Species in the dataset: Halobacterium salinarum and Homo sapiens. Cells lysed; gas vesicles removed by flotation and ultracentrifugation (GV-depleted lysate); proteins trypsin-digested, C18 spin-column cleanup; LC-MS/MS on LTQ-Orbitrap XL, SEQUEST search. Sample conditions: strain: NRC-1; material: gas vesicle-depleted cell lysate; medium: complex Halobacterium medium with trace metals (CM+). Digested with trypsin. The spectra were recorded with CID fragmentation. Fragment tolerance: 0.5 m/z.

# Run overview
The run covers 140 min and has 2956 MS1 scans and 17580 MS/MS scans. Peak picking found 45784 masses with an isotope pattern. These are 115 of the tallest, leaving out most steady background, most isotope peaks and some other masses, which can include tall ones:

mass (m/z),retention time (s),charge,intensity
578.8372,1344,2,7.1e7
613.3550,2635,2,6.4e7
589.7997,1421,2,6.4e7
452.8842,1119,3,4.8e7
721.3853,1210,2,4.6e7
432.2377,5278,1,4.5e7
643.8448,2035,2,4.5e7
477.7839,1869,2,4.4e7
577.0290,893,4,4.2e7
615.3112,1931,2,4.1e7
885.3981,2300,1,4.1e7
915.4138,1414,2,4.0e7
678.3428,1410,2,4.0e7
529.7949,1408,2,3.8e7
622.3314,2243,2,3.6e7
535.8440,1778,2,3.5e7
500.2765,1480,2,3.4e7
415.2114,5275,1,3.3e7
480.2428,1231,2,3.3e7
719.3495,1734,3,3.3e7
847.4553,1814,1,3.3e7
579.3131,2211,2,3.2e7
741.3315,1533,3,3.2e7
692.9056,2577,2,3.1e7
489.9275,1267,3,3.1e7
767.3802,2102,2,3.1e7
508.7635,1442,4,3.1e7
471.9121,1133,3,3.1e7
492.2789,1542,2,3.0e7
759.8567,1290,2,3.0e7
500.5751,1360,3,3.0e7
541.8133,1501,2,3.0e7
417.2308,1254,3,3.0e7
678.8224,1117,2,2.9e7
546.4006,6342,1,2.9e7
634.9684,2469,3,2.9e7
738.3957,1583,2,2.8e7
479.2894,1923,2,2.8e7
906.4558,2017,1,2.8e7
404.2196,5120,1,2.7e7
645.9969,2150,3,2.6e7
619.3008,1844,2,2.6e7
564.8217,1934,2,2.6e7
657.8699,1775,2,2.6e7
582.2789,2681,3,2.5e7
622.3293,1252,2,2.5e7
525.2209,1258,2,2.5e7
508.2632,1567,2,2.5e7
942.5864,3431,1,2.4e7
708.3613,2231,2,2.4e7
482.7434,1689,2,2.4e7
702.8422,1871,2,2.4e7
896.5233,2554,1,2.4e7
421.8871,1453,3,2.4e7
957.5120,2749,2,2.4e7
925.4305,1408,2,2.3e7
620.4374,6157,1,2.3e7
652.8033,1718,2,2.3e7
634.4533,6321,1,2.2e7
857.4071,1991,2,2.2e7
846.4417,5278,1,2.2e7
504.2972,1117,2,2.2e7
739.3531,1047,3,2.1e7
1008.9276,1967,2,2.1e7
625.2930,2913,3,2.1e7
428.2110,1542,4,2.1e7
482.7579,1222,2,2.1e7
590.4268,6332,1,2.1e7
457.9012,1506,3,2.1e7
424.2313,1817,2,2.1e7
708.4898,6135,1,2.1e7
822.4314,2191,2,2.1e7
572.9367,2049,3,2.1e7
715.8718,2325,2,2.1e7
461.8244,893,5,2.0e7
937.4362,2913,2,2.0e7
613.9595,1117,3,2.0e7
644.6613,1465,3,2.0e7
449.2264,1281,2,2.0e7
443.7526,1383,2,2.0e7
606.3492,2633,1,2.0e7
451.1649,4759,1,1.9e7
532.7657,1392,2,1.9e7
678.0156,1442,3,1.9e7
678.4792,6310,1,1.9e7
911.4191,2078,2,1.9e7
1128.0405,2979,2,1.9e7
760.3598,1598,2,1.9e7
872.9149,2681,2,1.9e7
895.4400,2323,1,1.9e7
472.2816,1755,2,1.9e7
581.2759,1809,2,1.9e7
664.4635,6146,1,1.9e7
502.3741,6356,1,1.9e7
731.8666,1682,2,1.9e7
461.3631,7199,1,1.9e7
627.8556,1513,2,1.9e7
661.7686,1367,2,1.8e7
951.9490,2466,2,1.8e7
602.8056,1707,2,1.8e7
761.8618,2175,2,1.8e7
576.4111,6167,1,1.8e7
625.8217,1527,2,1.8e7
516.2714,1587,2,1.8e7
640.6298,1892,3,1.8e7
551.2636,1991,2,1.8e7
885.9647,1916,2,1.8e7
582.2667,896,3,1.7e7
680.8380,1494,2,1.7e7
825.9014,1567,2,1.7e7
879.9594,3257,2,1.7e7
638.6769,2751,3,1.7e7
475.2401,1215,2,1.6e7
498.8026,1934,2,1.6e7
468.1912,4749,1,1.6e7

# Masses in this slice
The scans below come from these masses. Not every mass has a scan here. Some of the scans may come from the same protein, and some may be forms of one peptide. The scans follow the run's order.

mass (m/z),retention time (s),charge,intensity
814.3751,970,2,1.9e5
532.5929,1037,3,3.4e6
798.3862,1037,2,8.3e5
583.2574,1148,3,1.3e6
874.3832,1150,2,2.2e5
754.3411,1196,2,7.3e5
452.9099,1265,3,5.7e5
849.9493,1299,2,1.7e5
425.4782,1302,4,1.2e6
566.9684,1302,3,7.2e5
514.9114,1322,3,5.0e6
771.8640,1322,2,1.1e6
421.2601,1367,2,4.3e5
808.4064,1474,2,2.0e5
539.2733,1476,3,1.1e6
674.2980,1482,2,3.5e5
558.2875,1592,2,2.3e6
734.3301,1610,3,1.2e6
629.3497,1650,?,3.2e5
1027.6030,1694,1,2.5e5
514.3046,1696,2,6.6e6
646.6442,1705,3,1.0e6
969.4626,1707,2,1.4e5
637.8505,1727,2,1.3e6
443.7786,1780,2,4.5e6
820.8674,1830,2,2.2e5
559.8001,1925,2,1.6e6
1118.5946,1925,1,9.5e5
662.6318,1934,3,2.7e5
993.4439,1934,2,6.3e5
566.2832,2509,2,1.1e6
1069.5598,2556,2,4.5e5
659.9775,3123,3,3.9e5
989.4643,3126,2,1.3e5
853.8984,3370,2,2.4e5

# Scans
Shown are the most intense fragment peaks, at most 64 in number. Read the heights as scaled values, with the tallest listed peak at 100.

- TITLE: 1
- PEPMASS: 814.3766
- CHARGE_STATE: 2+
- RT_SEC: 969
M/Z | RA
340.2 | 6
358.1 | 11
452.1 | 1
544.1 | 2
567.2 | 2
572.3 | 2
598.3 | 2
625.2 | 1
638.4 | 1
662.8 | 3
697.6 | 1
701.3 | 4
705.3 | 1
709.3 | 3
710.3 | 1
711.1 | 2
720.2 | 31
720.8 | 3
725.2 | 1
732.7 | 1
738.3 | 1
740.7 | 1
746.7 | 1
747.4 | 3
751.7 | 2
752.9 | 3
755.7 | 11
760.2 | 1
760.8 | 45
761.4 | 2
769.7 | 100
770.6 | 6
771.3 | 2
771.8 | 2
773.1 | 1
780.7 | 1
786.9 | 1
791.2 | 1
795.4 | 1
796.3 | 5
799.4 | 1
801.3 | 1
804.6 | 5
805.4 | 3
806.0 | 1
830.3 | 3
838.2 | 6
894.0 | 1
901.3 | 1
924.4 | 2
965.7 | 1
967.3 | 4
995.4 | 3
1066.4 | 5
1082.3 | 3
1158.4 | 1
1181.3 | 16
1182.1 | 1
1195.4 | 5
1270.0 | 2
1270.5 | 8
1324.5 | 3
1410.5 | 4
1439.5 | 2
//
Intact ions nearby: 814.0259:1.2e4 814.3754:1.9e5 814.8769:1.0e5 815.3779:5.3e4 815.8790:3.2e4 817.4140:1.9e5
Best candidate: KGATPPGEADAAEEDVA
Certainty: 99%
Protein: Chemotaxis protein (cheW1, Q9HQW5)
Ion assignments: y13 = 1270.5, b4 = 358.1, b8 = 738.3, b10 = 924.4, b11 = 995.4, b12 = 1066.4, b13 = 1195.4, b13^2 = 598.3, b14 = 1324.5, b14^2 = 662.8, b15 = 1439.5, b16^2 = 769.7, b4-H2O = 340.2, b16-H2O^2 = 760.8, b15^2 or b8-H2O = 720.2

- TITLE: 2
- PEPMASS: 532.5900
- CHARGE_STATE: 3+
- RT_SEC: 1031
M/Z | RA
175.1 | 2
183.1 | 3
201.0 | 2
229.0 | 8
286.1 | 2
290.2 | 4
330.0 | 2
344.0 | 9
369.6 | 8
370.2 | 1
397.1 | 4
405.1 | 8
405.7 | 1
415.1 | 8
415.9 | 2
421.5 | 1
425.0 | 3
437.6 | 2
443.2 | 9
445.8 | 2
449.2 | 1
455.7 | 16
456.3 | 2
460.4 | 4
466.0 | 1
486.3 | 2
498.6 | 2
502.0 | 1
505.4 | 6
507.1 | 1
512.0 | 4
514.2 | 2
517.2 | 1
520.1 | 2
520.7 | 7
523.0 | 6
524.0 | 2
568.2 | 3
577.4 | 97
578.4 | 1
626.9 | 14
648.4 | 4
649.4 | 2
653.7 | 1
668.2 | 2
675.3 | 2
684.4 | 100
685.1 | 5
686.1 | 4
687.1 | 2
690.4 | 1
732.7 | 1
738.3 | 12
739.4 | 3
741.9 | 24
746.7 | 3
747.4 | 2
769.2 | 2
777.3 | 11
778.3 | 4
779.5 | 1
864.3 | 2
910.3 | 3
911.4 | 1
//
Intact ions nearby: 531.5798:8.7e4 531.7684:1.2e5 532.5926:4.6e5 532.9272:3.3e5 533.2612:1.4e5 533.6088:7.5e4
Best candidate: LDDVSGVTAPVHDDR
Certainty: 90%
Protein: Probable glycine dehydrogenase (decarboxylating) subunit 1 (gcvPA, Q9HPJ9)
Ion assignments: y2 = 290.2, y6 = 738.3, y6^2 = 369.6, y8 = 910.3, y8^2 = 455.7, y9^2 = 505.4, y11^2 = 577.4, y12^2 = 626.9, y13^2 = 684.4, y14^2 = 741.9, b2 = 229.0, b3 = 344.0, b4 = 443.2, y11-H2O^2 = 568.2, a2 = 201.0, y6 M+1 = 739.4, y8 M+1 = 911.4

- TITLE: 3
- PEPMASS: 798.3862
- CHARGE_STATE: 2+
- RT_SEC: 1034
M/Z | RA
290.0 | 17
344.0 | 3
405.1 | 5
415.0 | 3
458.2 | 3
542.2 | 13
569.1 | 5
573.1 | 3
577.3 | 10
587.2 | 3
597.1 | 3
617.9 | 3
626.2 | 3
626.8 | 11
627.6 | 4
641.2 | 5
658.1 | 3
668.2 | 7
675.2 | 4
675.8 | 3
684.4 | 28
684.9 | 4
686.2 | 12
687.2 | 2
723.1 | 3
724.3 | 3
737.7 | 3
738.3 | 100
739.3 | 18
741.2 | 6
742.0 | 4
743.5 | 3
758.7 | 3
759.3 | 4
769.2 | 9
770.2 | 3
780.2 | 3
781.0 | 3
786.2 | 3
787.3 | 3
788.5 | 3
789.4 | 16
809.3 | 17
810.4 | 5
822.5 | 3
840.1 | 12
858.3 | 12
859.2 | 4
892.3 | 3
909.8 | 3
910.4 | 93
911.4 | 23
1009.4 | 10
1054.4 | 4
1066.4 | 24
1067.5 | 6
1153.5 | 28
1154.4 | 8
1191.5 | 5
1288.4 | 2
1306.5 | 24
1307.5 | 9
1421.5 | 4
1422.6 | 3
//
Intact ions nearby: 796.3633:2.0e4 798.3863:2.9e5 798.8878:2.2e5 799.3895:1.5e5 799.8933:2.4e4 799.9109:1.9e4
The same neutral mass as scan 2, in a different charge state and at about the same time. Recurring here: that scan's b3, y2, y6, y8, y11^2, y12^2 and y13^2.
Best candidate: LDDVSGVTAPVHDDR
Certainty: 99%
Protein: Probable glycine dehydrogenase (decarboxylating) subunit 1 (gcvPA, Q9HPJ9)
Ion assignments: y2 = 290.0, y3 = 405.1, y4 = 542.2, y5 = 641.2, y6 = 738.3, y7 = 809.3, y8 = 910.4, y9 = 1009.4, y10 = 1066.4, y11 = 1153.5, y11^2 = 577.3, y12^2 = 626.8, y13^2 = 684.4, b3 = 344.0, b6 = 587.2, b7 = 686.2, b9 = 858.3, b11 = 1054.4, b12 = 1191.5, b13 = 1306.5, b14 = 1421.5, y8-H2O = 892.3, b6-H2O = 569.1, b7-H2O = 668.2, b8-H2O = 769.2, a4 = 415.0, a8 = 759.3, precursor-H2O^2 = 789.4, b7 M+1 = 687.2, y6 M+1 = 739.3, b8-H2O M+1 = 770.2, y7 M+1 = 810.4, b9 M+1 = 859.2, y8 M+1 = 911.4, y10 M+1 = 1067.5, y11 M+1 = 1154.4, b13 M+1 = 1307.5, b14 M+1 = 1422.6

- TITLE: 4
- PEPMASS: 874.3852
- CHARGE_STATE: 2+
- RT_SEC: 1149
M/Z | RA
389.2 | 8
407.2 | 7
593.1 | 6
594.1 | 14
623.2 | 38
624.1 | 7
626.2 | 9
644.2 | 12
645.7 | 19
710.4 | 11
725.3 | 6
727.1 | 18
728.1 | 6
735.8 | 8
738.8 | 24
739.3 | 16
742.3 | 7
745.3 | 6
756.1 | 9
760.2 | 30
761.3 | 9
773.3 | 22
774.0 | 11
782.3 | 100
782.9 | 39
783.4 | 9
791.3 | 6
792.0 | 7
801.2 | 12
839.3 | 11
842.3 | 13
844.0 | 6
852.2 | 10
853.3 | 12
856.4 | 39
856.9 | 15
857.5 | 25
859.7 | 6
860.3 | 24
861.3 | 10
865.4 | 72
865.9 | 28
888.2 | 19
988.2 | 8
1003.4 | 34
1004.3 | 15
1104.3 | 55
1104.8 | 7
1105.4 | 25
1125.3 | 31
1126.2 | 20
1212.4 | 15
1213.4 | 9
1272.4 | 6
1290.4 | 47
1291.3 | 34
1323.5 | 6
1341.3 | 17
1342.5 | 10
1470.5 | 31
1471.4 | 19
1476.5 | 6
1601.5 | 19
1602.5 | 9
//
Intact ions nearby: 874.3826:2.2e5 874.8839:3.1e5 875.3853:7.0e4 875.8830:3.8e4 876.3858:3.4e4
Best candidate: ALSGEWTDQHSEEMK
Certainty: 99%
Protein: Translation initiation factor 2 subunit gamma (eif2g, Q9HNK9)
Ion assignments: y3 = 407.2, y5 = 623.2, y6 = 760.2, y7 = 888.2, y8 = 1003.4, y9 = 1104.3, y10 = 1290.4, y10^2 = 645.7, y11^2 = 710.4, y12 = 1476.5, y12^2 = 738.8, y13^2 = 782.3, b6 = 644.2, b7 = 745.3, b8 = 860.3, b9 = 988.2, b10 = 1125.3, b11 = 1212.4, b12 = 1341.3, b13 = 1470.5, b13^2 = 735.8, b14 = 1601.5, b14^2 = 801.2, y3-H2O = 389.2, y6-H2O = 742.3, y10-H2O = 1272.4, y13-H2O^2 = 773.3, b6-H2O = 626.2, b8-H2O = 842.3, b12-H2O = 1323.5, precursor-H2O^2 = 865.4, y5 M+1 = 624.1, y6 M+1 = 761.3, b8 M+1 = 861.3, y8 M+1 = 1004.3, b10 M+1 = 1126.2, b11 M+1 = 1213.4, y10 M+1 = 1291.3, b12 M+1 = 1342.5, b13 M+1 = 1471.4, b14 M+1 = 1602.5

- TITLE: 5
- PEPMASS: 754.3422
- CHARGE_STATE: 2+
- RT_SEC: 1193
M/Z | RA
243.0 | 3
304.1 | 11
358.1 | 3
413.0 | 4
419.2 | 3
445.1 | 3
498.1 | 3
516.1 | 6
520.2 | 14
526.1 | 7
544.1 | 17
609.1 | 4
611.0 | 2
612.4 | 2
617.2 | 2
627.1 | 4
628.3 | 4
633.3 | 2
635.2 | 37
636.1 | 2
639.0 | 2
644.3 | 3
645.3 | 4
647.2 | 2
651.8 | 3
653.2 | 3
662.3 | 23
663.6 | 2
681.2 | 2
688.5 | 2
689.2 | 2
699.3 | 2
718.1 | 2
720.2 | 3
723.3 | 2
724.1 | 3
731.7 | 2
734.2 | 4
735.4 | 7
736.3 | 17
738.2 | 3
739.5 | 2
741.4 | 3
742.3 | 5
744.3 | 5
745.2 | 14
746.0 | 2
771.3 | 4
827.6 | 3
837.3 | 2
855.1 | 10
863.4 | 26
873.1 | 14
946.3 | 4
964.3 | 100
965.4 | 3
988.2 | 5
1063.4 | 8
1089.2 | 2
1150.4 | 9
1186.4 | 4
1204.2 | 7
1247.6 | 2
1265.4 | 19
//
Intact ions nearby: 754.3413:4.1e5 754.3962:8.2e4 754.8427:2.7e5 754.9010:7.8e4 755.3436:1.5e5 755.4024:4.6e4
Best candidate: IEDSVTDIDTDER
Certainty: 99%
Protein: NADH dehydrogenase (yjlD, Q9HR27)
Ion assignments: y2 = 304.1, y3 = 419.2, y4 = 520.2, y5 = 635.2, y7 = 863.4, y8 = 964.3, y9 = 1063.4, y10 = 1150.4, y11 = 1265.4, b2 = 243.0, b3 = 358.1, b4 = 445.1, b5 = 544.1, b6 = 645.3, b8 = 873.1, b9 = 988.2, b11 = 1204.2, y8-H2O = 946.3, b5-H2O = 526.1, b6-H2O = 627.1, b7-H2O = 742.3, b8-H2O = 855.1, b11-H2O = 1186.4, a5 = 516.1, precursor-H2O^2 = 745.2, y5 M+1 = 636.1, y8 M+1 = 965.4

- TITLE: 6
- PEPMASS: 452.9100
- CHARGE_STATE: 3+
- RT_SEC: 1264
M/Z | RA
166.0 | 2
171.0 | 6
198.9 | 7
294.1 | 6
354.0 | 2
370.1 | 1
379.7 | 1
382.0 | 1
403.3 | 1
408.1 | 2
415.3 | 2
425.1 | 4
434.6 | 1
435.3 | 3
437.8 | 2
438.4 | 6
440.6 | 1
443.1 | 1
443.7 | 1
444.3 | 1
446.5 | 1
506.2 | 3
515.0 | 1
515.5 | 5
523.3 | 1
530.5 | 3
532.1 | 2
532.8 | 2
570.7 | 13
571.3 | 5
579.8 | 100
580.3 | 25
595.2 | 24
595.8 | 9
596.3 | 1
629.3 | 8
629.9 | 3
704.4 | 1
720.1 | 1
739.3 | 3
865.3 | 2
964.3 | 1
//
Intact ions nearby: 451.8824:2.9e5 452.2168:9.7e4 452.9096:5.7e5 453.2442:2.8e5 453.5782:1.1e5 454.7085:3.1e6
Best candidate: VVEEAAHVVEFK
Certainty: 90%
Protein: Chemotaxis protein (cheW1, Q9HQW5)
Ion assignments: y2 = 294.1, y9^2 = 515.5, y10^2 = 579.8, y11^2 = 629.3, y10-H2O^2 = 570.7

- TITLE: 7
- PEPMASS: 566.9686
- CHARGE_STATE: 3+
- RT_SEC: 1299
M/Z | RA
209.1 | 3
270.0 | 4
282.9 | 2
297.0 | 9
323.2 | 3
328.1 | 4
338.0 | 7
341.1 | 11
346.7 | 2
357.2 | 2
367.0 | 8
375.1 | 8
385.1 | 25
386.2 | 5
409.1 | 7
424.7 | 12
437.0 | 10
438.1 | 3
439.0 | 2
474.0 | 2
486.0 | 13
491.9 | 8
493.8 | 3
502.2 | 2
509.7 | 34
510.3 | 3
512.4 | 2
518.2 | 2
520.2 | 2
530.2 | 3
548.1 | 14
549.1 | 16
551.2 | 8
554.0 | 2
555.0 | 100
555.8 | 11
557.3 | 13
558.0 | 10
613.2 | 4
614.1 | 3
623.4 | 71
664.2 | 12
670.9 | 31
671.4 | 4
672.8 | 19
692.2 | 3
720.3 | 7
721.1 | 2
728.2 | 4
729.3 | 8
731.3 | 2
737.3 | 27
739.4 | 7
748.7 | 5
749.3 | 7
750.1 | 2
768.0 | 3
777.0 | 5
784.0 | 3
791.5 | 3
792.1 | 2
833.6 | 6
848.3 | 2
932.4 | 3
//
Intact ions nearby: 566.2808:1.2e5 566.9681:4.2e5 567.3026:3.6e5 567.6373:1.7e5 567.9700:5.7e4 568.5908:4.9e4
Best candidate: QPEVNIGLVGHVDHGK
Certainty: 99%
Protein: Translation initiation factor 2 subunit gamma (eif2g, Q9HNK9)
Ion assignments: y3 = 341.1, y5 = 555.0, y6 = 692.2, y7 = 749.3, y8 = 848.3, y8^2 = 424.7, y10^2 = 509.7, y12^2 = 623.4, y13^2 = 672.8, y14^2 = 737.3, y14^3 = 491.9, y7-H2O = 731.3, y11-H2O^2 = 557.3, b2-NH3 = 209.1, b4-NH3 = 437.0, b5-NH3 = 551.2, b7-H2O = 720.3, b13-H2O^2 = 670.9, y5 M+1 = 555.8, y7 M+1 = 750.1

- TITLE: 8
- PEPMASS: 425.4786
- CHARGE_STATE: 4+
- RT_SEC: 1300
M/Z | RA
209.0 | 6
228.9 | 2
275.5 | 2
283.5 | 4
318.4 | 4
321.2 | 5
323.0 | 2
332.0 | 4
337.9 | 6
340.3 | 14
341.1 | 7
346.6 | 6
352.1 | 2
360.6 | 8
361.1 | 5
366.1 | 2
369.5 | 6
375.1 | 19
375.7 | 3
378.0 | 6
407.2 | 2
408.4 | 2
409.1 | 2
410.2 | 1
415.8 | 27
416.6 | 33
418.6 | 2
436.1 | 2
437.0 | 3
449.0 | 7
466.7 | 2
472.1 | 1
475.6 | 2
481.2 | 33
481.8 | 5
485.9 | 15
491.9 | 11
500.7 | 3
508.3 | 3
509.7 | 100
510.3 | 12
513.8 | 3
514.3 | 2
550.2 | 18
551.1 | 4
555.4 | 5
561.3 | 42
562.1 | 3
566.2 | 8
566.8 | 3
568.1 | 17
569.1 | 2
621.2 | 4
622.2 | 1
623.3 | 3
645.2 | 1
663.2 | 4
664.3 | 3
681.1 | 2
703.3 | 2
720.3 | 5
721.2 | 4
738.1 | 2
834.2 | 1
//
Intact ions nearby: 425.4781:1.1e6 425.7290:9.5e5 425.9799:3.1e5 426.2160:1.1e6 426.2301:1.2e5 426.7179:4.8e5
The same neutral mass as scan 7, at another charge and at about the same time. The peaks in common include scan 7's y5, y10^2, y12^2 and y14^3.
Best candidate: QPEVNIGLVGHVDHGK
Certainty: 99%
Protein: Translation initiation factor 2 subunit gamma (eif2g, Q9HNK9)
Ion assignments: y5 = 555.4, y7^2 = 375.1, y9^2 = 481.2, y10^2 = 509.7, y10^3 = 340.3, y12^2 = 623.3, y14^3 = 491.9, b5 = 568.1, y14-H2O^3 = 485.9, b5-H2O = 550.2, b7-H2O = 720.3, y8-H2O^2 or y12^3 = 415.8, b5 M+1 = 569.1

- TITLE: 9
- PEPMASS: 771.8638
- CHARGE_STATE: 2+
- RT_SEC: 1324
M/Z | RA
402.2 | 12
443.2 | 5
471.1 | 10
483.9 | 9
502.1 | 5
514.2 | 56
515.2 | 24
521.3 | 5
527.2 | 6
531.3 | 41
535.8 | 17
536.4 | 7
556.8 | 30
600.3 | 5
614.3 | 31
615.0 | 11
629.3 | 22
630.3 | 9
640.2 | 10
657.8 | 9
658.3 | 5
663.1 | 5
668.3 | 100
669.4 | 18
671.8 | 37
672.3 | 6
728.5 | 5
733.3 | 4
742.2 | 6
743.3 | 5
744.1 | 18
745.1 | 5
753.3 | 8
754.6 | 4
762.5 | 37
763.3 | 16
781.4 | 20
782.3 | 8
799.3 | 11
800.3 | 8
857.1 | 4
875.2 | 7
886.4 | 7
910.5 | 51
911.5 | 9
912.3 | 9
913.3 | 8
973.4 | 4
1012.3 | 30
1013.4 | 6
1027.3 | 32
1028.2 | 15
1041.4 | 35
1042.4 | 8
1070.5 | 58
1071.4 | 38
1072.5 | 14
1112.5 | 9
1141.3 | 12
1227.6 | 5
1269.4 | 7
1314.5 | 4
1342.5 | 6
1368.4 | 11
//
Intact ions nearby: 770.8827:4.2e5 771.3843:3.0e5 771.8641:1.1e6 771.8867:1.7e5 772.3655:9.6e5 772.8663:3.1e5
Best candidate: SLDDAMEIHEQVR
Certainty: 99%
Protein: NADH dehydrogenase (yjlD, Q9HR27)
Ion assignments: y3 = 402.2, y4 = 531.3, y5 = 668.3, y6 = 781.4, y7 = 910.5, y8 = 1041.4, y8^2 = 521.3, y9 = 1112.5, y9^2 = 556.8, y10 = 1227.6, y10^2 = 614.3, y11 = 1342.5, y11^2 = 671.8, y12^2 = 728.5, b5 = 502.1, b8 = 875.2, b9 = 1012.3, b10 = 1141.3, b11 = 1269.4, b12 = 1368.4, y4-NH3 = 514.2, b7-H2O = 744.1, precursor-H2O^2 = 762.5, y4-NH3 M+1 = 515.2, y5 M+1 = 669.4, b7-H2O M+1 = 745.1, y6 M+1 = 782.3, y7 M+1 = 911.5, b9 M+1 = 1013.4, y8 M+1 = 1042.4

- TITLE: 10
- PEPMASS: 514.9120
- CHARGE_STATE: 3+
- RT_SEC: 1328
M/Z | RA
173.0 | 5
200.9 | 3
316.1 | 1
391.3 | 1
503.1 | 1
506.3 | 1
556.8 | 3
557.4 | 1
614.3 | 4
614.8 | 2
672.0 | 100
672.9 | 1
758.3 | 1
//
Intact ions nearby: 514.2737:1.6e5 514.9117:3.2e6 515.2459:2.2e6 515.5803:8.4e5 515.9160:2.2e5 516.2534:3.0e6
Same neutral mass as scan 9, at another charge and at about the same time. The peaks in common include that scan's y9^2, y10^2 and y11^2.
Best candidate: SLDDAMEIHEQVR
Certainty: 90%
Protein: NADH dehydrogenase (yjlD, Q9HR27)
Ion assignments: y9^2 = 556.8, y10^2 = 614.3, y11^2 = 672.0, b2 = 200.9, b3 = 316.1, a2 = 173.0

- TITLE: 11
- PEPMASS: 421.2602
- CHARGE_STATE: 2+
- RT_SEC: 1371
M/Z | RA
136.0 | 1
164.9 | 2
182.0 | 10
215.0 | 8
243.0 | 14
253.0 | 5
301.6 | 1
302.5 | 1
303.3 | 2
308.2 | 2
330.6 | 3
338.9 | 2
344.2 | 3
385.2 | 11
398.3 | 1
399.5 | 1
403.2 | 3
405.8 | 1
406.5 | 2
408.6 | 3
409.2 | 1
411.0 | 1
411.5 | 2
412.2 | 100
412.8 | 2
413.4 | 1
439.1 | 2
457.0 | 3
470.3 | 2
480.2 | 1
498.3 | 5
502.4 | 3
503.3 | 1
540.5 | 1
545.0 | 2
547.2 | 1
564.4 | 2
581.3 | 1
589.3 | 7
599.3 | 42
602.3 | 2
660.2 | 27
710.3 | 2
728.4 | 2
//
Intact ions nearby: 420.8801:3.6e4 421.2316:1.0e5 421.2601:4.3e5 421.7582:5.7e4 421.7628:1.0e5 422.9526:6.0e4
Best candidate: LETLPLR
Certainty: 70%
Protein: O-acetyl homoserine (hal, Q9HMR3), if the peptide is right
Ion assignments: y3 = 385.2, y4 = 498.3, y5 = 599.3, b2 = 243.0, b3 = 344.2, a2 = 215.0, precursor-H2O^2 = 412.2

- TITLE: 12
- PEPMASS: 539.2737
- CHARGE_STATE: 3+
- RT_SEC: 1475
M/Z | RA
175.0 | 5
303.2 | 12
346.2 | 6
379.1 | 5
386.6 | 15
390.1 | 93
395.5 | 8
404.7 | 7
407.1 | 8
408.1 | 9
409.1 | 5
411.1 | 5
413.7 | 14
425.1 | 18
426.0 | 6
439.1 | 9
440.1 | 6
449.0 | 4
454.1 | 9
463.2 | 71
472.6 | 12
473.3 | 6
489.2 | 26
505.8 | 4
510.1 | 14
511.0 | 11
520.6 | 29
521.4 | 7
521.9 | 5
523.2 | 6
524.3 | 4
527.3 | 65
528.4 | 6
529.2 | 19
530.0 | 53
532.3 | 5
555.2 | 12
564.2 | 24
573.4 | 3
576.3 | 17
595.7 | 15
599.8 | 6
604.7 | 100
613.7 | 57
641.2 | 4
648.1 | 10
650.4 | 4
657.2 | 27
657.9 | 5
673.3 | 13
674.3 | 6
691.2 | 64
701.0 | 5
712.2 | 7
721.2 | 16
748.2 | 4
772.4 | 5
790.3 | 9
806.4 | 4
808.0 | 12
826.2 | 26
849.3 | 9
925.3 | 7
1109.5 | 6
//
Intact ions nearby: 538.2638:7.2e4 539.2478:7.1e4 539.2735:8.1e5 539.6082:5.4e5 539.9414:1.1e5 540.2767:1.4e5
Best candidate: EHYVPSLVDSVSQR
Certainty: 99%
Protein: Probable glycine dehydrogenase (decarboxylating) subunit 1 (gcvPA, Q9HPJ9)
Ion assignments: y1 = 175.0, y2 = 303.2, y3 = 390.1, y4 = 489.2, y5 = 576.3, y6 = 691.2, y6^2 = 346.2, y7 = 790.3, y7^2 = 395.5, b4 = 529.2, b7 = 826.2, b7^2 = 413.7, b8 = 925.3, b8^2 = 463.2, b9^2 = 520.6, b10^2 = 564.2, b11^2 = 613.7, b12^2 = 657.2, b13^2 = 721.2, y6-H2O = 673.3, y7-H2O = 772.4, y7-H2O^2 = 386.6, b7-H2O^2 = 404.7, b8-H2O^2 = 454.1, b10-H2O = 1109.5, b10-H2O^2 = 555.2, b11-H2O^2 = 604.7

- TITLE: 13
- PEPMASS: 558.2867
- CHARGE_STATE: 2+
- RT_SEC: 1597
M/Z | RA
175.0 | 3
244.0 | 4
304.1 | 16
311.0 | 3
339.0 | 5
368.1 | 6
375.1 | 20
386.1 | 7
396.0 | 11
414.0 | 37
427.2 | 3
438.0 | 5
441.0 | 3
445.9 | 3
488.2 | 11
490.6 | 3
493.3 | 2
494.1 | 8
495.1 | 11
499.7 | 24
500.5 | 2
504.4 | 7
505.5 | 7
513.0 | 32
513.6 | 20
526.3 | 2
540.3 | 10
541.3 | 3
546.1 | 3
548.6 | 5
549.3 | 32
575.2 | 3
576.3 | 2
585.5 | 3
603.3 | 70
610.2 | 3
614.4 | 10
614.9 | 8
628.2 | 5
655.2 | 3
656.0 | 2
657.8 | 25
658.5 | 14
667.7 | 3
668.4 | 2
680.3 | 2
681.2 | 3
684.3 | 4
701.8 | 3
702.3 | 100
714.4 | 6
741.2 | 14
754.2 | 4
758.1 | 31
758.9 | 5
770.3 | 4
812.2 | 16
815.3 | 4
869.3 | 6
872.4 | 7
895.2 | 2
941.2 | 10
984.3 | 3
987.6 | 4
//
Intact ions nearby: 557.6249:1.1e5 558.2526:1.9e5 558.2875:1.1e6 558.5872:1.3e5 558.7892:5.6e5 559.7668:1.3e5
Best candidate: GADGLVDLAER
Certainty: 99%
Protein: Probable glycine dehydrogenase (decarboxylating) subunit 1 (gcvPA, Q9HPJ9)
Ion assignments: y1 = 175.0, y2 = 304.1, y3 = 375.1, y4 = 488.2, y5 = 603.3, y6 = 702.3, y7 = 815.3, y8 = 872.4, b3 = 244.0, b5 = 414.0, b6 = 513.0, b7 = 628.2, b8 = 741.2, b9 = 812.2, b10 = 941.2, y6-H2O = 684.3, b5-H2O = 396.0, b6-H2O = 495.1, b7-H2O = 610.2, precursor-H2O^2 = 549.3

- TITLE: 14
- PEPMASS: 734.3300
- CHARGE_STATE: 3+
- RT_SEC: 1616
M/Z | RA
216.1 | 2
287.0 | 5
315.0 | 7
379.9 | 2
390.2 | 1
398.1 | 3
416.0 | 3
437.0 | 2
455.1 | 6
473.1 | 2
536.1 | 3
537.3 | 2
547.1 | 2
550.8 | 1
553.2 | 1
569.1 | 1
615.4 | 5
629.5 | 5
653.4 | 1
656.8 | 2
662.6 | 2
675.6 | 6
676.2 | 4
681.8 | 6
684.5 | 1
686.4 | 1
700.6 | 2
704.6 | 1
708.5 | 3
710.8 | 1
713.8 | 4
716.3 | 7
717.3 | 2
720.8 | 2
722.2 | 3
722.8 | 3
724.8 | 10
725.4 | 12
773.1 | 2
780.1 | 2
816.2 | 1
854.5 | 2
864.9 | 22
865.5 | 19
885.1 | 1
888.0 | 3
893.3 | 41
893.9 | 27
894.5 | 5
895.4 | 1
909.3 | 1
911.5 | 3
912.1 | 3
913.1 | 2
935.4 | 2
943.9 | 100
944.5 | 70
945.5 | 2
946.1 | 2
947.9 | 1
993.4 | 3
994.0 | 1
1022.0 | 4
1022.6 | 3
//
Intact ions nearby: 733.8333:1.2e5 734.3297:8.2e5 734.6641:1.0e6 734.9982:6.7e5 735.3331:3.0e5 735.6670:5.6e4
Best candidate: TGGVTGPSELSDVEMDAEHNR
Certainty: 99%
Protein: NADH dehydrogenase (yjlD, Q9HR27)
Ion assignments: y12^2 = 708.5, y15^2 = 864.9, y16^2 = 893.3, y17^2 = 943.9, y18^2 = 993.4, y19^2 = 1022.0, b4 = 315.0, b5 = 416.0

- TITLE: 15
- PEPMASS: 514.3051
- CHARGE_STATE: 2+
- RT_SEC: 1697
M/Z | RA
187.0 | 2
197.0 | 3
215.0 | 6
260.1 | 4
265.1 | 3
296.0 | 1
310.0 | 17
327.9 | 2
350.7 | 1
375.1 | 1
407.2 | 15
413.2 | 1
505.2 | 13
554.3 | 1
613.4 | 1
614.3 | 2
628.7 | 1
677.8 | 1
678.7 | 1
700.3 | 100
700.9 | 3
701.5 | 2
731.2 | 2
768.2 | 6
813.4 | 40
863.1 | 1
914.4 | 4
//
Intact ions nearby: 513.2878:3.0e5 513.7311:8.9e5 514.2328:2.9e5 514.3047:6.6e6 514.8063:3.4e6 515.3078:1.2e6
Best candidate: ITIPVEDIK
Certainty: 99%
Protein: NADH dehydrogenase (yjlD, Q9HR27)
Ion assignments: y2 = 260.1, y3 = 375.1, y6 = 700.3, y7 = 813.4, y8 = 914.4, b2 = 215.0, b7 = 768.2, b2-H2O = 197.0, b3-H2O = 310.0, a2 = 187.0, b4-H2O or y7^2 = 407.2, precursor-H2O^2 = 505.2

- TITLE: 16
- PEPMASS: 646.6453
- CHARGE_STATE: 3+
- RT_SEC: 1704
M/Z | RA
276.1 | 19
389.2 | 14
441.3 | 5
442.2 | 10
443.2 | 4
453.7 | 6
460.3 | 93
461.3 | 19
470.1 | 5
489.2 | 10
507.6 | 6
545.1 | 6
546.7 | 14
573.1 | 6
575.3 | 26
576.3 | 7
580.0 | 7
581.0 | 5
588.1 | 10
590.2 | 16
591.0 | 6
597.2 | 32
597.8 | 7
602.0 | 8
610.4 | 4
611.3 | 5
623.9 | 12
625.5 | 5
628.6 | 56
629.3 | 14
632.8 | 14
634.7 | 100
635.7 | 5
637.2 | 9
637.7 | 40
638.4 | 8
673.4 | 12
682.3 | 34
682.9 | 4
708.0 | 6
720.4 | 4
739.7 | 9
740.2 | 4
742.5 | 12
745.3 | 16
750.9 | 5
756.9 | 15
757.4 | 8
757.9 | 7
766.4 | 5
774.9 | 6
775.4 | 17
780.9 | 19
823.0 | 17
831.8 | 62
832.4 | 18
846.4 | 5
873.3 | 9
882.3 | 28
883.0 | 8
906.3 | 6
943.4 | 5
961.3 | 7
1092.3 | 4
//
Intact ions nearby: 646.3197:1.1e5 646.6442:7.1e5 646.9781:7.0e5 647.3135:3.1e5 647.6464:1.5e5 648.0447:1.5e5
Best candidate: EGHIPADADADTVADALTR
Certainty: 99%
Protein: Lysine--tRNA ligase (lysS, Q9HNN7)
Ion assignments: y2 = 276.1, y3 = 389.2, y4 = 460.3, y5 = 575.3, y7 = 745.3, y8 = 846.4, y9 = 961.3, b7 = 720.4, b9 = 906.3, b9^2 = 453.7, b10^2 = 489.2, b11 = 1092.3, b11^2 = 546.7, b12^2 = 597.2, b14^2 = 682.3, b15^2 = 739.7, b16^2 = 775.4, b17^2 = 831.8, b18^2 = 882.3, y4-H2O = 442.2, y6-NH3 = 629.3, y15-H2O^2 = 742.5, b13-H2O^2 = 637.7, b14-H2O^2 = 673.4, b17-H2O^2 = 823.0, b18-H2O^2 = 873.3, y4 M+1 = 461.3, y5 M+1 = 576.3

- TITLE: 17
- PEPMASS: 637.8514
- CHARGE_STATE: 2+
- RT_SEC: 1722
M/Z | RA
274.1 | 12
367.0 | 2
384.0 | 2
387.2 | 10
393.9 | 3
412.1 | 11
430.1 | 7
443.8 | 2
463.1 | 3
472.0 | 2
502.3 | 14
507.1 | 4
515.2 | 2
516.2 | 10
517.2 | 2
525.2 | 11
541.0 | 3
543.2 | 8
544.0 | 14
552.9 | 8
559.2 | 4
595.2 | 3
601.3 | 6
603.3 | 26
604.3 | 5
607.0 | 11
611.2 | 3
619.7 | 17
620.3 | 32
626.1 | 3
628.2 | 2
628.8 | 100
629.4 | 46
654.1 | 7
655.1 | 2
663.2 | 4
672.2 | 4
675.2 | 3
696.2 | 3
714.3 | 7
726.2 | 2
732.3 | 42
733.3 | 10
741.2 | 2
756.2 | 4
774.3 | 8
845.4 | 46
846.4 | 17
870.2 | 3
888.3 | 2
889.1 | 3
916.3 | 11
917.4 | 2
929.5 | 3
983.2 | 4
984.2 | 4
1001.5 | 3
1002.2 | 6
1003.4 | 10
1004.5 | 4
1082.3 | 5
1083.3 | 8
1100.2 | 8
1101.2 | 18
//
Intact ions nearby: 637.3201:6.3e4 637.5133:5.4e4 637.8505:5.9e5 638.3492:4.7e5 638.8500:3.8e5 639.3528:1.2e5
Best candidate: IGTSAIESELVR
Certainty: 99%
Protein: Chemotaxis protein (cheW1, Q9HQW5)
Ion assignments: y2 = 274.1, y3 = 387.2, y4 = 516.2, y5 = 603.3, y6 = 732.3, y7 = 845.4, y8 = 916.3, y9 = 1003.4, y9^2 = 502.3, y10^2 = 552.9, b5 = 430.1, b6 = 543.2, b7 = 672.2, b9 = 888.3, b10 = 1001.5, y6-H2O = 714.3, b5-H2O = 412.1, b6-H2O = 525.2, precursor-H2O^2 = 628.8, y4 M+1 = 517.2, y5 M+1 = 604.3, y6 M+1 = 733.3, y7 M+1 = 846.4, y8 M+1 = 917.4, y9 M+1 = 1004.5

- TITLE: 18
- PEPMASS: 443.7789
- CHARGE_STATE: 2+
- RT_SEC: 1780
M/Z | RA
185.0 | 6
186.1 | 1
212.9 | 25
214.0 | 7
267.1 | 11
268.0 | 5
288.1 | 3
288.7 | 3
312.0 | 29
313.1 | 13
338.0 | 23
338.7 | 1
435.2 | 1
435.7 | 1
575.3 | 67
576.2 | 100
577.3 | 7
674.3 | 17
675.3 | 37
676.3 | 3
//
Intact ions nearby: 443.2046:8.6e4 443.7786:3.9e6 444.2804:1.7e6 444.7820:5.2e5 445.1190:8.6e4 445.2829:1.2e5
Best candidate: VLVPGFVR
Certainty: 90%
Protein: Probable glycine dehydrogenase (decarboxylating) subunit 1 (gcvPA, Q9HPJ9)
Ion assignments: y5 = 575.3, y5^2 = 288.1, y6 = 674.3, y6^2 = 338.0, b2 = 212.9, b3 = 312.0, a2 = 185.0

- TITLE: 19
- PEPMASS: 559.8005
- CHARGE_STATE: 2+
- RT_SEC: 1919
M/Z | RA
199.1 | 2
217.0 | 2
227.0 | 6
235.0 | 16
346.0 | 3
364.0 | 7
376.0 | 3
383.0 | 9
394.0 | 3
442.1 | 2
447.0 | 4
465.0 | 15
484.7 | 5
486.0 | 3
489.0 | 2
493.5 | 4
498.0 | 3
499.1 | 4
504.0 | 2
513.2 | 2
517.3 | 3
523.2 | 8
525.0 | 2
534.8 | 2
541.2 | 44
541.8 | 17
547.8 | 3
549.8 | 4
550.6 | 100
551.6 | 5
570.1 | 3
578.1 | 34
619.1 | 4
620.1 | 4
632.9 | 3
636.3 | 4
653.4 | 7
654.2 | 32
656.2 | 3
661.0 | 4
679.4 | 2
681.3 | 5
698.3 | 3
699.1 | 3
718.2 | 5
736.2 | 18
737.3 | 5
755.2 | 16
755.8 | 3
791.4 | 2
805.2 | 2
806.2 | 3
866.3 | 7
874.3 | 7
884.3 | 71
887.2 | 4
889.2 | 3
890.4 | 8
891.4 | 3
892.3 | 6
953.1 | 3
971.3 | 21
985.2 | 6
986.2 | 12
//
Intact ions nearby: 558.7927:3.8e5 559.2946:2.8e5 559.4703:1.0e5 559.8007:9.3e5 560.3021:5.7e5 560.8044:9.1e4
Best candidate: LIGVGTLTESE
Certainty: 99%
Protein: Translation initiation factor 2 subunit gamma (eif2g, Q9HNK9)
Ion assignments: y2 = 235.0, y3 = 364.0, y4 = 465.0, y5 = 578.1, y7 = 736.2, y9 = 892.3, b2 = 227.0, b4 = 383.0, b6 = 541.2, b7 = 654.2, b8 = 755.2, b9 = 884.3, b10 = 971.3, y3-H2O = 346.0, y4-H2O = 447.0, y6-H2O = 661.0, y7-H2O = 718.2, y9-H2O = 874.3, b6-H2O = 523.2, b7-H2O = 636.3, b9-H2O = 866.3, a2 = 199.1, precursor-H2O^2 = 550.6

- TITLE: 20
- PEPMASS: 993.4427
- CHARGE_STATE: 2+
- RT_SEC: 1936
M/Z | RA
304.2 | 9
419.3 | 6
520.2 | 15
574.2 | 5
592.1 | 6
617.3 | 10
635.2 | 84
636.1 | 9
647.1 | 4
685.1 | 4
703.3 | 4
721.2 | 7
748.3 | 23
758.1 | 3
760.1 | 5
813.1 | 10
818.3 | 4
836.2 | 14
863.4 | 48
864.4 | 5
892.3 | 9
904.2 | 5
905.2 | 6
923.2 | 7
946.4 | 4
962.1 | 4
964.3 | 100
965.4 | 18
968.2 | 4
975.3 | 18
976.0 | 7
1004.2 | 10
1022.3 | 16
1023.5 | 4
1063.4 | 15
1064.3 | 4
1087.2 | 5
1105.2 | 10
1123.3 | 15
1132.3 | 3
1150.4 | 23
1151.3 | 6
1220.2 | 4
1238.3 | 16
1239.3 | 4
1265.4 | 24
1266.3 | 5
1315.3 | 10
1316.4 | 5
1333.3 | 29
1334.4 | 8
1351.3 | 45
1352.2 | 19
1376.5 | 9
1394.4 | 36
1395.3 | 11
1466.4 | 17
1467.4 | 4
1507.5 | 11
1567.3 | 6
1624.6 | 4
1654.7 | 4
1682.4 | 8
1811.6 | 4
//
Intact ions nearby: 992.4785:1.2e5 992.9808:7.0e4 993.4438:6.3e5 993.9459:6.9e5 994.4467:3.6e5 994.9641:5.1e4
Relative to scan 5, this peptide measures about 478.20 Da heavier. The peaks in common include that scan's y3, y4, y5, y7, y8, y9, y10 and y11. Shifted by that mass: scan 5's b2 to 721.2 (b6 here), b3 to 836.2 (b7 here), b4 to 923.2 (b8 here), b5 to 1022.3 (b9 here), b6 to 1123.3 (b10 here).
Best candidate: TTEFIEDSVTDIDTDER
Certainty: 99%
Protein: NADH dehydrogenase (yjlD, Q9HR27)
Ion assignments: y2 = 304.2, y3 = 419.3, y4 = 520.2, y5 = 635.2, y6 = 748.3, y7 = 863.4, y8 = 964.3, y9 = 1063.4, y10 = 1150.4, y11 = 1265.4, y12 = 1394.4, y13 = 1507.5, y15^2 = 892.3, b5 = 592.1, b6 = 721.2, b7 = 836.2, b8 = 923.2, b9 = 1022.3, b10 = 1123.3, b11 = 1238.3, b12 = 1351.3, b13 = 1466.4, b16 = 1811.6, y8-H2O = 946.4, y10-H2O = 1132.3, y12-H2O = 1376.5, b5-H2O = 574.2, b6-H2O = 703.3, b7-H2O = 818.3, b8-H2O = 905.2, b9-H2O = 1004.2, b10-H2O = 1105.2, b11-H2O = 1220.2, b12-H2O = 1333.3, y5 M+1 = 636.1, y7 M+1 = 864.4, y8 M+1 = 965.4, y9 M+1 = 1064.3, y10 M+1 = 1151.3, b11 M+1 = 1239.3, y11 M+1 = 1266.3, b12-H2O M+1 = 1334.4, b12 M+1 = 1352.2, y12 M+1 = 1395.3, b13 M+1 = 1467.4

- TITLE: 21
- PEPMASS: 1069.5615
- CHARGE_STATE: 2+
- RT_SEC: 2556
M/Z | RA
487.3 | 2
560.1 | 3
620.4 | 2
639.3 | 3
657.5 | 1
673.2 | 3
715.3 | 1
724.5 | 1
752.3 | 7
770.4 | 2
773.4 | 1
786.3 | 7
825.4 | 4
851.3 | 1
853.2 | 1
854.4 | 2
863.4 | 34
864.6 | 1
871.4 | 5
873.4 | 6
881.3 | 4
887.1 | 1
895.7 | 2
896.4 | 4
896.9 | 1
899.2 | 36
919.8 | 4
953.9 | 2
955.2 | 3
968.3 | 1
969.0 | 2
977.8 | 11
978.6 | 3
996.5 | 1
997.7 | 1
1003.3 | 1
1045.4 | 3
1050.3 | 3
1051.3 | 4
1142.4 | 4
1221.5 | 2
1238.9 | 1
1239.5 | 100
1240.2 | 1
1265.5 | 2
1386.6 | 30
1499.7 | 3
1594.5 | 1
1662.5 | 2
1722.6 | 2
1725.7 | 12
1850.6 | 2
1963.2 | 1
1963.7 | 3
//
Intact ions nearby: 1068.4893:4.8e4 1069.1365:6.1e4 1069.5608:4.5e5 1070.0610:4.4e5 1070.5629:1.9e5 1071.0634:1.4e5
Best candidate: VEALPEIFPPGDSEIQGALR
Certainty: 99%
Protein: NADH dehydrogenase (yjlD, Q9HR27)
Ion assignments: y7 = 786.3, y8 = 873.4, y10 = 1045.4, y11 = 1142.4, y12 = 1239.5, y12^2 = 620.4, y13 = 1386.6, y14 = 1499.7, y16 = 1725.7, y16^2 = 863.4, y17^2 = 919.8, b7 = 752.3, b8 = 899.2, b9 = 996.5, b12 = 1265.5, b16 = 1722.6, y12-H2O = 1221.5, y16-H2O^2 = 854.4, b8-H2O = 881.3, a8 = 871.4

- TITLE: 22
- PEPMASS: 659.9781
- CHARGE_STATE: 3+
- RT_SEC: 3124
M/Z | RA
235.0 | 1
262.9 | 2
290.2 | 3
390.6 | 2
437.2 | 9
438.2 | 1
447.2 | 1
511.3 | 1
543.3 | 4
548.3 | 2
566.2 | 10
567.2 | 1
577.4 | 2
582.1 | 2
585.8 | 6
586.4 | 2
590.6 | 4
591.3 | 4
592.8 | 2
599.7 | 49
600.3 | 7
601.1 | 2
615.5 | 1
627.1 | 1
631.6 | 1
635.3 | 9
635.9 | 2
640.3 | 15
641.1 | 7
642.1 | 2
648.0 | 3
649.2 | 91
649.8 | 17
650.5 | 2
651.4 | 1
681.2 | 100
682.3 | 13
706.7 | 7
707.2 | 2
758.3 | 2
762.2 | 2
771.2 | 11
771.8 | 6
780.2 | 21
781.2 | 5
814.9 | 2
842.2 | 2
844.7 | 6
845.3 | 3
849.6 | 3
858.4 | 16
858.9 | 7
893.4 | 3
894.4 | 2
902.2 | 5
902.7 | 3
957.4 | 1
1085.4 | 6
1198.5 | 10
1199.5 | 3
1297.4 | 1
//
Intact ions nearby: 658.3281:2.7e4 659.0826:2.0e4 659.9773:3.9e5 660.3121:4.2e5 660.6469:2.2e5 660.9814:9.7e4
Best candidate: DFSIEHLDQLVDEFDR
Certainty: 98%
Protein: Lysine--tRNA ligase (lysS, Q9HNN7)
Ion assignments: y2 = 290.2, y3 = 437.2, y4 = 566.2, y5 = 681.2, y6 = 780.2, y6^2 = 390.6, y7 = 893.4, y12^2 = 758.3, y13^2 = 814.9, y14^2 = 858.4, b8 = 957.4, b9 = 1085.4, b9^2 = 543.3, b10 = 1198.5, b10^2 = 599.7, b11^2 = 649.2, b12^2 = 706.7, b13^2 = 771.2, b14^2 = 844.7, y14-H2O^2 = 849.6, b11-H2O^2 = 640.3, y3 M+1 = 438.2, y4 M+1 = 567.2, y5 M+1 = 682.3, y6 M+1 = 781.2, y7 M+1 = 894.4, b10 M+1 = 1199.5

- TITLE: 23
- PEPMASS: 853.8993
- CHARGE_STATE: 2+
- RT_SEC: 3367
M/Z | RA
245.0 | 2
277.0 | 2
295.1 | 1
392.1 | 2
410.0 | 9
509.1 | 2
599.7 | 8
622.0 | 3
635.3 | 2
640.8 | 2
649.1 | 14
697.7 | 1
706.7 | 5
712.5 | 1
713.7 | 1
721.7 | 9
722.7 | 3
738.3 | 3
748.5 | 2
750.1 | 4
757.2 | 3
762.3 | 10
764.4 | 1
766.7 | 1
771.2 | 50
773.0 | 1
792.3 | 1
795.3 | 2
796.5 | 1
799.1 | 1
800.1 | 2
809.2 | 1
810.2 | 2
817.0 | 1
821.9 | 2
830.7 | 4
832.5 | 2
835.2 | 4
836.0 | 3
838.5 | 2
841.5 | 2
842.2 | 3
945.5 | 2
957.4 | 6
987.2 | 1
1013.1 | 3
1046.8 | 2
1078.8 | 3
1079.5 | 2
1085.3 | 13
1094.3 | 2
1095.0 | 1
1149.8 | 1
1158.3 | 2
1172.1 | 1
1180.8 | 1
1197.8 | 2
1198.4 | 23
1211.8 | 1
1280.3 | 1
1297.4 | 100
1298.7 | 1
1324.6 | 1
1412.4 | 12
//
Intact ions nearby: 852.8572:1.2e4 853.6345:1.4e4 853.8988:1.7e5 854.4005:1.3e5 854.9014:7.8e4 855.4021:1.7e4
Compared with scan 22, the neutral mass is about 271.13 Da lighter. Shared peaks include that scan's b8, b9, b10, b10^2, b11^2, b12^2 and b13^2. Moved by the same mass: that scan's y5 to 410.0 (y3 here), y6 to 509.1 (y4 here), y7 to 622.0 (y5 here).
Best candidate: DFSIEHLDQLVDEF
Certainty: 99%
Protein: Lysine--tRNA ligase (lysS, Q9HNN7)
Ion assignments: y3 = 410.0, y4 = 509.1, y5 = 622.0, y6 = 750.1, b7 = 842.2, b8 = 957.4, b9 = 1085.3, b10 = 1198.4, b10^2 = 599.7, b11 = 1297.4, b11^2 = 649.1, b12 = 1412.4, b12^2 = 706.7, b13^2 = 771.2, b2-H2O = 245.0, b13-H2O^2 = 762.3

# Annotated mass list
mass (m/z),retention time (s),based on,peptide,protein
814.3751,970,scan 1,KGATPPGEADAAEEDVA,cheW1
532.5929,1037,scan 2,LDDVSGVTAPVHDDR,gcvPA
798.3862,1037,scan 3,LDDVSGVTAPVHDDR,gcvPA
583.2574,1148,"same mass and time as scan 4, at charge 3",ALSGEWTDQHSEEMK,eif2g
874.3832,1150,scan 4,ALSGEWTDQHSEEMK,eif2g
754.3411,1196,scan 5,IEDSVTDIDTDER,yjlD
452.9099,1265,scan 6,VVEEAAHVVEFK,cheW1
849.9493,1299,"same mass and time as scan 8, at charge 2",QPEVNIGLVGHVDHGK,eif2g
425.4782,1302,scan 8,QPEVNIGLVGHVDHGK,eif2g
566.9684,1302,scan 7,QPEVNIGLVGHVDHGK,eif2g
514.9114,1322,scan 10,SLDDAMEIHEQVR,yjlD
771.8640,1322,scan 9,SLDDAMEIHEQVR,yjlD
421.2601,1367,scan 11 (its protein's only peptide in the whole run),LETLPLR (uncertain),"hal, if the peptide is right (rests on one peptide)"
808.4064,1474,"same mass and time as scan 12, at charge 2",EHYVPSLVDSVSQR,gcvPA
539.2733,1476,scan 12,EHYVPSLVDSVSQR,gcvPA
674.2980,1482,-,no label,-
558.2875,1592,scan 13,GADGLVDLAER,gcvPA
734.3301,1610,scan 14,TGGVTGPSELSDVEMDAEHNR,yjlD
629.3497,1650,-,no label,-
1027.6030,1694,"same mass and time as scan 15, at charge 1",ITIPVEDIK,yjlD
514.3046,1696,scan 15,ITIPVEDIK,yjlD
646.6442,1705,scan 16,EGHIPADADADTVADALTR,lysS
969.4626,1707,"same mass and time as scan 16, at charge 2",EGHIPADADADTVADALTR,lysS
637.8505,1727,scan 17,IGTSAIESELVR,cheW1
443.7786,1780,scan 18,VLVPGFVR,gcvPA
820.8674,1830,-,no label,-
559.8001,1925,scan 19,LIGVGTLTESE,eif2g
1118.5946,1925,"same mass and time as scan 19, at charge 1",LIGVGTLTESE,eif2g
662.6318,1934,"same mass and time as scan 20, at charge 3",TTEFIEDSVTDIDTDER,yjlD
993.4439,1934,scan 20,TTEFIEDSVTDIDTDER,yjlD
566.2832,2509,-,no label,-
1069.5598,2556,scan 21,VEALPEIFPPGDSEIQGALR,yjlD
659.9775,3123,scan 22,DFSIEHLDQLVDEFDR,lysS
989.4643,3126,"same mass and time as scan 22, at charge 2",DFSIEHLDQLVDEFDR,lysS
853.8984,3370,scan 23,DFSIEHLDQLVDEF,lysS

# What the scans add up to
- Scans 1, 6 and 17: 3 peptides of Chemotaxis protein (cheW1, Q9HQW5). These scans cover residues 9-20, 122-133 and 138-154 of its 178 residues.
- Scans 2, 3, 12, 13 and 18: 4 peptides of Probable glycine dehydrogenase (decarboxylating) subunit 1 (gcvPA, Q9HPJ9). These scans cover residues 76-89, 156-163, 345-355 and 367-381 of its 441 residues.
- Scans 4, 7, 8 and 19: 3 peptides of Translation initiation factor 2 subunit gamma (eif2g, Q9HNK9). These scans cover residues 7-22, 28-42 and 404-414 of its 414 residues.
- Scans 5, 9, 10, 14, 15, 20 and 21: 6 peptides of NADH dehydrogenase (yjlD, Q9HR27). These scans cover residues 59-67, 70-86, 126-138, 184-203 and 243-263 of its 389 residues.
- Scans 16, 22 and 23: 3 peptides of Lysine--tRNA ligase (lysS, Q9HNN7). These scans cover residues 344-359 and 421-439 of its 548 residues.